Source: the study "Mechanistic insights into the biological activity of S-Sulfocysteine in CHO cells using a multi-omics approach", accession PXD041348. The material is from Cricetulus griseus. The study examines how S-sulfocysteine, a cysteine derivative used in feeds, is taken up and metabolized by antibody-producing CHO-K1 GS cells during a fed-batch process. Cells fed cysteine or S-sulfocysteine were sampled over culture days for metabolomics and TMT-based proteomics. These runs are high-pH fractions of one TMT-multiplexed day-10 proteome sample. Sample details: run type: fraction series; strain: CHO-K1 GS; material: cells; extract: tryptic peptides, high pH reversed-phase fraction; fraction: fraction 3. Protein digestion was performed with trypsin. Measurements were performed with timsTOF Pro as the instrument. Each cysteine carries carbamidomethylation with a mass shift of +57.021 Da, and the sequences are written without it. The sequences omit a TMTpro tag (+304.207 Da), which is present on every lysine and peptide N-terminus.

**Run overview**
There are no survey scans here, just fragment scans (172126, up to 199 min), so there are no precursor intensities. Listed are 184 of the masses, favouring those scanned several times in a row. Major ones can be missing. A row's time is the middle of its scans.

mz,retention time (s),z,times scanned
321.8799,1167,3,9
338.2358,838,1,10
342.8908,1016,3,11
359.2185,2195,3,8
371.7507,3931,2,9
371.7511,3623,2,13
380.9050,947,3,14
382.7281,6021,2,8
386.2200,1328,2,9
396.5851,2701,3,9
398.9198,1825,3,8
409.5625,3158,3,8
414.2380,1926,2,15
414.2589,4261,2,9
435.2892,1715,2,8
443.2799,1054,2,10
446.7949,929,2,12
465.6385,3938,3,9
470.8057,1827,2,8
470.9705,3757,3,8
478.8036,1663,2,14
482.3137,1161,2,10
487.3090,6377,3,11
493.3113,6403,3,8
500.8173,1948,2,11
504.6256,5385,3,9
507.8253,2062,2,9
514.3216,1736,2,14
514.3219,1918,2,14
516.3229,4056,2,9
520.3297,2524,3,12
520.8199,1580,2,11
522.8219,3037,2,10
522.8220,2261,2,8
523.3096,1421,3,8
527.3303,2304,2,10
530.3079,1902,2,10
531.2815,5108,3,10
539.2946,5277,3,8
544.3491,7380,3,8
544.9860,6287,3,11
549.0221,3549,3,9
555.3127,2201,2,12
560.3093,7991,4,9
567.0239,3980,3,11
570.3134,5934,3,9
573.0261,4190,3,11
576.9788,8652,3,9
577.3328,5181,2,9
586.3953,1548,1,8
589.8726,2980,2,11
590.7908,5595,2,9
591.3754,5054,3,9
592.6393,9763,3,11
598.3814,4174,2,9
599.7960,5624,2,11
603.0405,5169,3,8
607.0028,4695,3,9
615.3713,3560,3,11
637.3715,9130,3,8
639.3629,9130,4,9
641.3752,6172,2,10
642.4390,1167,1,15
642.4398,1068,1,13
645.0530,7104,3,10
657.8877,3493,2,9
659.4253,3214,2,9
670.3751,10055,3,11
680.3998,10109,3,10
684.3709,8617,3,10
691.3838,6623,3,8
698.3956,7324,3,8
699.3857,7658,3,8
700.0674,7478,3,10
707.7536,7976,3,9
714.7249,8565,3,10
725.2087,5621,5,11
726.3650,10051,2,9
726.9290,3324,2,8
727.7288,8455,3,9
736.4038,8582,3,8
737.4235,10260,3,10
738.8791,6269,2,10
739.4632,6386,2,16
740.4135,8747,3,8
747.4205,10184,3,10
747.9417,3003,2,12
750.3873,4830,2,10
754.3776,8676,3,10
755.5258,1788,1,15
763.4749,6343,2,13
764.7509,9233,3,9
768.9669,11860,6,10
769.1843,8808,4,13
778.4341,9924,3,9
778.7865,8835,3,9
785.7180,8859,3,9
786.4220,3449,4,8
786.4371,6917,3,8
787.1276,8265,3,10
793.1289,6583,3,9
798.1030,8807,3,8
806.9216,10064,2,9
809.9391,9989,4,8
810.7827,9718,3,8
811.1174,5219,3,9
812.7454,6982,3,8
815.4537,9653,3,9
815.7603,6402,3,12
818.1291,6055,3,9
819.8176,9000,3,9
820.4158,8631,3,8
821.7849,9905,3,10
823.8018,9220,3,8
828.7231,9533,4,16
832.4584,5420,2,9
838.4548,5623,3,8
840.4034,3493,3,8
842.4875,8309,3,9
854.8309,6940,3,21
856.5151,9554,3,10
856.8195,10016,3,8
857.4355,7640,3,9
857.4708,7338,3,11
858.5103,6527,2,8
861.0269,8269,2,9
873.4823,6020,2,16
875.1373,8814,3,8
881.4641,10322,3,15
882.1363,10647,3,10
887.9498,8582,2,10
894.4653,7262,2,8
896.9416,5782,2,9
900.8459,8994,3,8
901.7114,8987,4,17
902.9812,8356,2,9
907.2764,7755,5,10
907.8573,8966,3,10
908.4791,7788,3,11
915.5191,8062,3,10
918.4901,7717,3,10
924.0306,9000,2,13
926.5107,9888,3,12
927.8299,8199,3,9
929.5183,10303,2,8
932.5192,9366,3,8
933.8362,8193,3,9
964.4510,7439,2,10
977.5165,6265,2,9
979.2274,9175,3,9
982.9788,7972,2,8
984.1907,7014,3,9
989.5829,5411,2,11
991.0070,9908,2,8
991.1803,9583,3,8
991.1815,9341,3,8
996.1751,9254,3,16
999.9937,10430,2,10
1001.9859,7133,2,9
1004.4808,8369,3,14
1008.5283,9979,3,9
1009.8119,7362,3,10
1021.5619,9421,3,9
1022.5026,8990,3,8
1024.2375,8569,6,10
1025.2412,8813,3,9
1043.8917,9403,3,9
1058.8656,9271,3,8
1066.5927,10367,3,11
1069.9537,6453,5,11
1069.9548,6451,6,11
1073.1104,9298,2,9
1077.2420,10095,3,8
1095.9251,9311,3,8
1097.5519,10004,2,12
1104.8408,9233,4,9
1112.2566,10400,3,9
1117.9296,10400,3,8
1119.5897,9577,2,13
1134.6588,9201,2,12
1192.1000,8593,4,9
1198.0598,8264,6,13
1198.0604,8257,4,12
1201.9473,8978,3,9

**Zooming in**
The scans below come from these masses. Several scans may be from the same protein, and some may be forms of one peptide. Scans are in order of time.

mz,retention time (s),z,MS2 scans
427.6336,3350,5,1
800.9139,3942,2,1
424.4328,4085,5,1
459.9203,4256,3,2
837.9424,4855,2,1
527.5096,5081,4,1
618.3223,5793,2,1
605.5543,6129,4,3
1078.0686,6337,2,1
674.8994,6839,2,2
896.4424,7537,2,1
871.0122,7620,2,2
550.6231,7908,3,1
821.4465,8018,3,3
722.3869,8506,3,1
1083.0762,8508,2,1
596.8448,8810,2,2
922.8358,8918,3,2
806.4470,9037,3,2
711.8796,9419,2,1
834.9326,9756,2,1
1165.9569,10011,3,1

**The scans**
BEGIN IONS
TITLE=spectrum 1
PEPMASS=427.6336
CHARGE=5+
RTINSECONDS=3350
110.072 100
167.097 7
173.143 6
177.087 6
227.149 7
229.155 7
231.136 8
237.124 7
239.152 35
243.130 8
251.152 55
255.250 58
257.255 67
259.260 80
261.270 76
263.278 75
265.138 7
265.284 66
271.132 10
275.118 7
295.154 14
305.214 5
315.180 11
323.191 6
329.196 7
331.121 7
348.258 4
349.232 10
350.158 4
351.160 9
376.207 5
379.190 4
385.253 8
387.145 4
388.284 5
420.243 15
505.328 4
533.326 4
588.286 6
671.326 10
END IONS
Assigned peaks:
110.072 imm H
305.214 cleaved tag
420.243 b1
505.328 a2
533.326 b2
588.286 y4
671.326 y5-64
Proposed peptide: DLEAKPHM(ox)HEFR, probability 0.90

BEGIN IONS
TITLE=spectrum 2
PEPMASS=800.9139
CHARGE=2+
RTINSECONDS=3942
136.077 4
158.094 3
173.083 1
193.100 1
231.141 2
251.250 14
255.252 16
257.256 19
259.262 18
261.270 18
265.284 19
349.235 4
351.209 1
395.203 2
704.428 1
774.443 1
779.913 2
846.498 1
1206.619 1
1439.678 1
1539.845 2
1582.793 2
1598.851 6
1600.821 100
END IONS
Assigned peaks:
136.077 imm Y
158.094 y1-17
395.203 y3
704.428 b4
846.498 b6
1206.619 b10
1600.821 precursor
Proposed peptide: LTNAAATSGDGYR, probability 0.90

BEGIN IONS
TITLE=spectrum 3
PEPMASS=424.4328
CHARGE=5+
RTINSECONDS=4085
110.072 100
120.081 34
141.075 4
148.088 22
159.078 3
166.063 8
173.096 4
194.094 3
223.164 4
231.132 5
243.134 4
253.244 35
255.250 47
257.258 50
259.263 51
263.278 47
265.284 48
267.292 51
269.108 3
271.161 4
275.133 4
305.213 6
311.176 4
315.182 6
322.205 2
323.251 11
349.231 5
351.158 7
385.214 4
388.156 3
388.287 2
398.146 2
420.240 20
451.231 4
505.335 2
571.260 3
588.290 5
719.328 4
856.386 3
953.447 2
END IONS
Assigned peaks:
110.072 imm H
120.081 imm F
305.213 cleaved tag
351.158 y5-18^2
398.146 internal MHE
420.240 b1
451.231 y3
505.335 a2
571.260 y4-17
588.290 y4
719.328 y5
856.386 y6
953.447 y7
Proposed peptide: DLEAKPHMHEFR, probability 0.99

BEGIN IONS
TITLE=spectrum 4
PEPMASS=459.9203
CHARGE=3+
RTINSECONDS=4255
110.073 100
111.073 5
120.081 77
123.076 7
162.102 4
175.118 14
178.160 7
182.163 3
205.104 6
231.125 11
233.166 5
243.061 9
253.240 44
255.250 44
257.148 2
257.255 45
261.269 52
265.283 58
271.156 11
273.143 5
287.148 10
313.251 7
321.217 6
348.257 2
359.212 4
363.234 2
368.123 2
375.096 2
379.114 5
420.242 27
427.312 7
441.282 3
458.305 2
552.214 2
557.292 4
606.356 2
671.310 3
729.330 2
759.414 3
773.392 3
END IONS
Assigned peaks:
110.073 imm H
120.081 imm F
175.118 y1
420.242 b1
441.282 y4-17
458.305 y4
557.292 b2
Proposed peptide: DHDTFLAVR, probability 0.90

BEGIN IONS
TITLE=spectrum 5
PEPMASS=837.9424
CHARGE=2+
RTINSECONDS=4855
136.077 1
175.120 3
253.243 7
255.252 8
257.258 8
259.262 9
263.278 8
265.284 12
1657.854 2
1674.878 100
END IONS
Assigned peaks:
136.077 imm Y
175.120 y1
1674.878 precursor
Proposed peptide: QGSTMLTSQYVR, probability 0.60 / anything else, probability 0.40

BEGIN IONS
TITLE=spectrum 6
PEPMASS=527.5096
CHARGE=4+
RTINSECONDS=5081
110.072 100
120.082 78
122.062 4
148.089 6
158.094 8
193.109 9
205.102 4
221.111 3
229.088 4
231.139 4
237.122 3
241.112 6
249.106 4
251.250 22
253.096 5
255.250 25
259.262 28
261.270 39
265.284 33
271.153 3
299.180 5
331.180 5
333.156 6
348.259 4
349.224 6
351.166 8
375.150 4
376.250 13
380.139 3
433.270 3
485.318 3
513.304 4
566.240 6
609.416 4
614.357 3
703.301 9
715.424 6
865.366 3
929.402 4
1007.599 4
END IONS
Assigned peaks:
110.072 imm H
120.082 imm F
158.094 y1-17
348.259 a1
376.250 b1
485.318 a2
513.304 b2
566.240 y4
614.357 b3
703.301 y5
929.402 y7
Proposed peptide: AHTFFVGNPEHMEMR, probability 0.75 / anything else, probability 0.25

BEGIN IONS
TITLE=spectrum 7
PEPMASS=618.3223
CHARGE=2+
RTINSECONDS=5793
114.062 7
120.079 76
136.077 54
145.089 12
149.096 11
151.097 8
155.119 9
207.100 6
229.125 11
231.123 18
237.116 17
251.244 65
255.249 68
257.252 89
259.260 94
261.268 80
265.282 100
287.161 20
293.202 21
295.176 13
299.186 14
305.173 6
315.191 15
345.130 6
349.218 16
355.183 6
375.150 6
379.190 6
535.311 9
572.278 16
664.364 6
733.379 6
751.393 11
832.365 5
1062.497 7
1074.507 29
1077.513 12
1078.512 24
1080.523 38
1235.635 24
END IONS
Assigned peaks:
120.079 imm F
136.077 imm Y
572.278 y4
664.364 b3
733.379 b4-18
751.393 b4
832.365 y6
1235.635 precursor
Proposed peptide: VMESYFR, probability 0.95

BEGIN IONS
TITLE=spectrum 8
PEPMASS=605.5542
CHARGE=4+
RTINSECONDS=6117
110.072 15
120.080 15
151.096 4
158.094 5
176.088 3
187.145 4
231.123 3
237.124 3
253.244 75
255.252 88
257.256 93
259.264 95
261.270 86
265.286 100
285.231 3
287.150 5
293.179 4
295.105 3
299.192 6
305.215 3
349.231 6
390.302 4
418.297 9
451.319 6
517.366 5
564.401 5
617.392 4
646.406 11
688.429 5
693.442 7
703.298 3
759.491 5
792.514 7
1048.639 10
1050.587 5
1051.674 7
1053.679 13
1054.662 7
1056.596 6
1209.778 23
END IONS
Assigned peaks:
110.072 imm H
120.080 imm F
158.094 y1-17
305.215 cleaved tag
617.392 b4
688.429 b5
703.298 y5
Proposed peptide: AVAAAHTFFVGNPEHMEMR, probability 0.60 / anything else, probability 0.40

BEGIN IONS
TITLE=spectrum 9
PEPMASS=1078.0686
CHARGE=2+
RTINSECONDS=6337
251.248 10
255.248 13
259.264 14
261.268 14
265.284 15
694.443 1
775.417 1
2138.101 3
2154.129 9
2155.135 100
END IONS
Assigned peaks:
694.443 y4
775.417 b4
2155.135 precursor
Proposed peptide: QNLDYYQTMSGVK, probability 0.60 / anything else, probability 0.40

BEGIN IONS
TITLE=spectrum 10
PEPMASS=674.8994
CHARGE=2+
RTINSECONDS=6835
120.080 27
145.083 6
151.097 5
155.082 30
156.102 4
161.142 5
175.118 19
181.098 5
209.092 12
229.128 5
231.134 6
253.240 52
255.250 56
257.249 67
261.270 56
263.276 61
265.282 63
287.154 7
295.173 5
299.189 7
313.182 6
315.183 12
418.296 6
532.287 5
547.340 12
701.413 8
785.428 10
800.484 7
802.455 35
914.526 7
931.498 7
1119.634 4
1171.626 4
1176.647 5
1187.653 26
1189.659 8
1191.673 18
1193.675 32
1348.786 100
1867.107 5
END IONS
Assigned peaks:
120.080 imm F
175.118 y1
418.296 b1
532.287 y4-17
547.340 b2
701.413 b4
785.428 y7-17
800.484 b5
802.455 y7
914.526 b6
931.498 y8
1348.786 precursor
Proposed peptide: IEPGVNFLR, probability 0.99

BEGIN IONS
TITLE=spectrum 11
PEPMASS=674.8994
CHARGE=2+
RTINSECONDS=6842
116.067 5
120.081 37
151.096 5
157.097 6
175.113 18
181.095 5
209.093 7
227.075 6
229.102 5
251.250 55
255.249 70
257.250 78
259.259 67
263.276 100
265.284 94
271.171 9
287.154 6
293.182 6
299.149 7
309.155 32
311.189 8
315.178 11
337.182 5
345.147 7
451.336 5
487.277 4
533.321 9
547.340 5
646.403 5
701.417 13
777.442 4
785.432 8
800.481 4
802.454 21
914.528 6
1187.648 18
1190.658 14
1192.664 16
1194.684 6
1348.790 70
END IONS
The same precursor as scan 10 and at about the same time. Recurring here: scan 10's b2, b4, b5, b6 and y7.
Assigned peaks:
120.081 imm F
547.340 b2
701.417 b4
785.432 y7-17
800.481 b5
802.454 y7
914.528 b6
1348.790 precursor
Proposed peptide: IEPGVNFLR, probability 0.90

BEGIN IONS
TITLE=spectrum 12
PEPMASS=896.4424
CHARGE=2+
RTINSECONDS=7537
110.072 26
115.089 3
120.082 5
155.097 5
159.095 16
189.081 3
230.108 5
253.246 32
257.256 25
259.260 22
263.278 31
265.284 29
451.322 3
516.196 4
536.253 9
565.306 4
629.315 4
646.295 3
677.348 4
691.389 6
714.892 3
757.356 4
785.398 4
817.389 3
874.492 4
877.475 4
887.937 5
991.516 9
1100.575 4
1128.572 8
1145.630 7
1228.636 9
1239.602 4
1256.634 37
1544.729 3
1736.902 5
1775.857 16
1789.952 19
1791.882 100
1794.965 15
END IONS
Assigned peaks:
110.072 imm H
120.082 imm F
536.253 y4
677.348 b9^2
691.389 b4
757.356 b10^2
877.475 b5
887.937 precursor-17^2
991.516 b6
1100.575 a7
1128.572 b7
1228.636 a8
1239.602 b8-17
1256.634 b8
1791.882 precursor
Proposed peptide: EGSIWNHQPCFL, probability 0.99

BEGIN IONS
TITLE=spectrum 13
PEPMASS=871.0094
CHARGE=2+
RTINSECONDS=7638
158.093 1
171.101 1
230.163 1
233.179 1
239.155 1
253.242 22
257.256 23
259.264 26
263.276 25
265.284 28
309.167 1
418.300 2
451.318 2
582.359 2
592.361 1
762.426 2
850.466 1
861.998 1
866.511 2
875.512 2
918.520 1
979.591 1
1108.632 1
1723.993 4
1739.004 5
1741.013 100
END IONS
Assigned peaks:
418.300 b1
451.318 y1
582.359 y2
762.426 b4
861.998 precursor-18^2
866.511 y5
875.512 b5
979.591 y6
1108.632 y7
1741.013 precursor
Proposed peptide: ISQEIGNLMK, probability 0.90

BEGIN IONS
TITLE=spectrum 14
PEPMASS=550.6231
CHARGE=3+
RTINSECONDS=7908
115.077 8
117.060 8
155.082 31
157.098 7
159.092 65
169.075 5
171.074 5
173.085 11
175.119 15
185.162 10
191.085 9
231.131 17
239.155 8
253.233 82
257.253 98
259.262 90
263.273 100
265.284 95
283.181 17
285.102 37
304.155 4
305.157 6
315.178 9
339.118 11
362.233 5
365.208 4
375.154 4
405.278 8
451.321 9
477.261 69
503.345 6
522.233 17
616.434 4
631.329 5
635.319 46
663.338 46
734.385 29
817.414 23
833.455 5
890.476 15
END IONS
Assigned peaks:
159.092 imm W
175.119 y1
362.233 b1
477.261 b2
522.233 y4
635.319 y5
663.338 b3
734.385 y6
817.414 b5
833.455 y7
890.476 y8
Proposed peptide: GDWPGVVLSMER, probability 0.99

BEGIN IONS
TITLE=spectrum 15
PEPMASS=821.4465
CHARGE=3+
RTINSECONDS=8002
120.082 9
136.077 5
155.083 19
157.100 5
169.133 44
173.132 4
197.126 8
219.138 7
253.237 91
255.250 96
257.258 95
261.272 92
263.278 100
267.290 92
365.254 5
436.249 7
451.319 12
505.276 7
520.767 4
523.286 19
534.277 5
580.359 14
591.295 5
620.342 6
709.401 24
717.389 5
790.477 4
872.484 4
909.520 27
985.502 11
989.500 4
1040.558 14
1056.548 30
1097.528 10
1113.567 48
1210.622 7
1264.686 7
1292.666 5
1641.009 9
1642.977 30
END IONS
Assigned peaks:
436.249 b1
451.319 y1
505.276 b2-18
523.286 b2
580.359 y2
620.342 b3
709.401 y3
717.389 b4
909.520 y5
985.502 b7
1040.558 y6
1056.548 b8
1113.567 b9
1210.622 b10
1292.666 b11-17
Proposed peptide: MSPPPGNAGPVIMSLEEK, probability 0.99

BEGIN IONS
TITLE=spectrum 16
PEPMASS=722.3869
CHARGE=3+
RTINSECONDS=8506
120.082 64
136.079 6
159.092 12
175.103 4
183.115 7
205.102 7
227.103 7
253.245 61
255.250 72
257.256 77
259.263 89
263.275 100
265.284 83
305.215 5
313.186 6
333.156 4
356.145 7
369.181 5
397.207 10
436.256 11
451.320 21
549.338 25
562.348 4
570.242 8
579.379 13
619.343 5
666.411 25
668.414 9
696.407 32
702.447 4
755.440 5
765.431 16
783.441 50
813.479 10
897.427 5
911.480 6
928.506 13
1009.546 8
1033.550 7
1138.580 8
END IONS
Assigned peaks:
120.082 imm F
305.215 cleaved tag
356.145 internal PEE
436.256 b1
451.320 y1
549.338 b2
562.348 y2-17
570.242 internal PEEVD
579.379 y2
666.411 y3
668.414 a3
696.407 b3
755.440 a4
765.431 b4-18
783.441 b4
813.479 y4
911.480 y5-17
928.506 y5
1138.580 b7
Proposed peptide: MLFSPEEVDFSQK, probability 0.99

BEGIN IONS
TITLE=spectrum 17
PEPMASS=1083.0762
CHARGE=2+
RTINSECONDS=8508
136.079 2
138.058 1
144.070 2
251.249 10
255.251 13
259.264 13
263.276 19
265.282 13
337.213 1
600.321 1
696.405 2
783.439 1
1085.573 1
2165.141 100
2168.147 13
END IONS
Assigned peaks:
696.405 b3
783.439 b4
2165.141 precursor
Proposed peptide: MLFSPEEVDFSQK, probability 0.60 / anything else, probability 0.40

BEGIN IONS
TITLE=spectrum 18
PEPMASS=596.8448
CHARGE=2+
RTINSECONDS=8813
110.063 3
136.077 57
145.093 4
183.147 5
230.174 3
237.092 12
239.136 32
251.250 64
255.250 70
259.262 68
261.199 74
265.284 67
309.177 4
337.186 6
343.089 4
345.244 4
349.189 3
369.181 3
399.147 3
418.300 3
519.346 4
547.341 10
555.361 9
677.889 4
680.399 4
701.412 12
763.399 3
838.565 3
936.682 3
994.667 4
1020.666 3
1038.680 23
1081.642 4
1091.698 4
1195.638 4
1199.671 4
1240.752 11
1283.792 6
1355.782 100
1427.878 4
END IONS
Assigned peaks: no ion series assigned
Proposed peptide: no confident match

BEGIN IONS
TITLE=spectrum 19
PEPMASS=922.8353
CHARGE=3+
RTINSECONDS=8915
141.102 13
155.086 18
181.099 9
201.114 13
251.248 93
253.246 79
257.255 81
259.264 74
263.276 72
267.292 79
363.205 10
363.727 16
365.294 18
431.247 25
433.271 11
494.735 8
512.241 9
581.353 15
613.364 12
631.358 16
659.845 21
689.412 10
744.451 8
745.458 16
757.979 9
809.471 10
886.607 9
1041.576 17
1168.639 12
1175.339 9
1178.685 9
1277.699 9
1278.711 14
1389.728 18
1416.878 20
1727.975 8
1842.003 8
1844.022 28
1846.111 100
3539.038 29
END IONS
Assigned peaks:
433.271 b1
613.364 b3-18
744.451 b4
809.471 y4
1041.576 b7-18
1278.711 y8
1389.728 b10
Proposed peptide: QPTIDLSQMAVPIQMTQEK, probability 0.90

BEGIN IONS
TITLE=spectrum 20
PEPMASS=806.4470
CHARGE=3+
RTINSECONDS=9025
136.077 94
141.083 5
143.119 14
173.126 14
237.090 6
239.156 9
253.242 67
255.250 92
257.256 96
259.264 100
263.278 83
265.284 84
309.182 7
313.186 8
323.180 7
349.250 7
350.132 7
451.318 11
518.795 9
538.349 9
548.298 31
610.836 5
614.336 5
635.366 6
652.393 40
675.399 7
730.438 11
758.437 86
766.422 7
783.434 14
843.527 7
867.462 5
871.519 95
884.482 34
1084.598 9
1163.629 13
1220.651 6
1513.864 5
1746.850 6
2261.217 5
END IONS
Assigned peaks:
136.077 imm Y
350.132 internal YEG
451.318 y1
538.349 y2
548.298 b3
635.366 y3-17
652.393 y3
730.438 a5
758.437 b5
783.434 y4
843.527 a6
867.462 y5-17
871.519 b6
884.482 y5
1084.598 y7
1163.629 b8
1220.651 b9
Proposed peptide: EGGPLLYEGISLTMNSK, probability 0.99

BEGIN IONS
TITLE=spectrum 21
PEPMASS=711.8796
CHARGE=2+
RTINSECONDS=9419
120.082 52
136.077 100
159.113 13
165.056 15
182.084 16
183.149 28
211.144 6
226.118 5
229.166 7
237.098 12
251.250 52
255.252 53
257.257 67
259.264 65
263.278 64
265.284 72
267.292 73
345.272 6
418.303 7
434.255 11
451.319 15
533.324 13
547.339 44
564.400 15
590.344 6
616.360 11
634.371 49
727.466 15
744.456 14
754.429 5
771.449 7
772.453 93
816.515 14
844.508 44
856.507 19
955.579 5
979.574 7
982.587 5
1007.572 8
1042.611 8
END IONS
Assigned peaks:
120.082 imm F
136.077 imm Y
533.324 b2
616.360 b3-18
634.371 b3
816.515 a5
844.508 b5
979.574 a6
1007.572 b6
Proposed peptide: LDTPLYFSY, probability 0.90

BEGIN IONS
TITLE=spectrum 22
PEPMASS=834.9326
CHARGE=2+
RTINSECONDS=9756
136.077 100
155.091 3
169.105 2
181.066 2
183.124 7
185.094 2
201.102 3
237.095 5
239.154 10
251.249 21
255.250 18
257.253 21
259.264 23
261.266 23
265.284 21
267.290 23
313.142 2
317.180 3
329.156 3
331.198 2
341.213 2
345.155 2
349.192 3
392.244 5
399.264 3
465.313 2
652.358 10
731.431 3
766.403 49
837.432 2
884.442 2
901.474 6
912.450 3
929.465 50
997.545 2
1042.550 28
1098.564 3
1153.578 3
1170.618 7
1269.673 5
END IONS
Assigned peaks:
136.077 imm Y
392.244 b1
652.358 b3
766.403 b4
901.474 a5
912.450 b5-17
929.465 b5
1042.550 b6
1153.578 b7-17
1170.618 b7
1269.673 b8
Proposed peptide: SPYNYLQVAYF, probability 0.99

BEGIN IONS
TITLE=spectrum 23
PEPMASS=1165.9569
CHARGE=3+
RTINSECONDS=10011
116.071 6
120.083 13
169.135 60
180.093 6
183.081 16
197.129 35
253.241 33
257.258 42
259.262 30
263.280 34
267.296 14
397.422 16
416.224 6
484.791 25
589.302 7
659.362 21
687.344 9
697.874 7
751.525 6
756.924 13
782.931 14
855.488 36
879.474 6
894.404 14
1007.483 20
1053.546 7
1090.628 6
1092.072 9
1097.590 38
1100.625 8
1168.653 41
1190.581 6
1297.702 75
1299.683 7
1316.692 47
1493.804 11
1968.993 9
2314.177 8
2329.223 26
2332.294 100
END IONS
Assigned peaks:
120.083 imm F
659.362 b4
756.924 y14^2
855.488 b6
894.404 y8
1007.483 y9
1168.653 b9
1297.702 b10
1299.683 y12-17
1316.692 y12
1493.804 b12
Proposed peptide: AAPDPVLEAEPVAFGSQPVPLVLDNGSFQAR, probability 0.90

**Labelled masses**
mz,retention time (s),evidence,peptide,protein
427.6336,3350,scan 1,DLEAKPHM(ox)HEFR,P3h1
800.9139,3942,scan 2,LTNAAATSGDGYR,P3h1
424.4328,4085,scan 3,DLEAKPHMHEFR,P3h1
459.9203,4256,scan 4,DHDTFLAVR,Lman2
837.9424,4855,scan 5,QGSTMLTSQYVR (uncertain),"Lman2, if the peptide is right"
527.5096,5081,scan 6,AHTFFVGNPEHMEMR (uncertain),"P3h1, if the peptide is right"
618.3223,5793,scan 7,VMESYFR,P3h1
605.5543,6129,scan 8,AVAAAHTFFVGNPEHMEMR (uncertain),"P3h1, if the peptide is right"
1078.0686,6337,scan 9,QNLDYYQTMSGVK (uncertain),"P3h1, if the peptide is right"
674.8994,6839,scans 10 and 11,IEPGVNFLR,Lman2
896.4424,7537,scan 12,EGSIWNHQPCFL,Lman2
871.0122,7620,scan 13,ISQEIGNLMK,P3h1
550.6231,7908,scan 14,GDWPGVVLSMER,P3h1
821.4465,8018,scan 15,MSPPPGNAGPVIMSLEEK,Pabpn1
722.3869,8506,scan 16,MLFSPEEVDFSQK,P3h1
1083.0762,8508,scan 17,MLFSPEEVDFSQK (uncertain),"P3h1, if the peptide is right"
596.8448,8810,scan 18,unknown,-
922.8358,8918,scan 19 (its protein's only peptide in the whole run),QPTIDLSQMAVPIQMTQEK,Emsy (rests on one peptide)
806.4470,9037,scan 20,EGGPLLYEGISLTMNSK,P3h1
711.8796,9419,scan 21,LDTPLYFSY,P3h1
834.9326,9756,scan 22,SPYNYLQVAYF,P3h1
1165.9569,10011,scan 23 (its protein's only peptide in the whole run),AAPDPVLEAEPVAFGSQPVPLVLDNGSFQAR,Actr5 (rests on one peptide)

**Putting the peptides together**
- Scans 1, 2, 3, 7, 13, 14, 16, 20, 21 and 22: 9 peptides of procollagen-proline 3-dioxygenase (P3h1, A0A8C2M4N0). These scans cover residues 50-61, 147-157, 202-213, 420-429, 451-467, 492-504, 551-566 and 699-711 of its 748 residues. Scans 6, 8, 9 and 17 may belong here too.
- Scans 4, 10, 11 and 12: 3 peptides of Lectin, mannose-binding 2 (Lman2, G3H177). These scans cover residues 98-109, 210-218 and 292-300 of its 356 residues. Scan 5 may belong here too.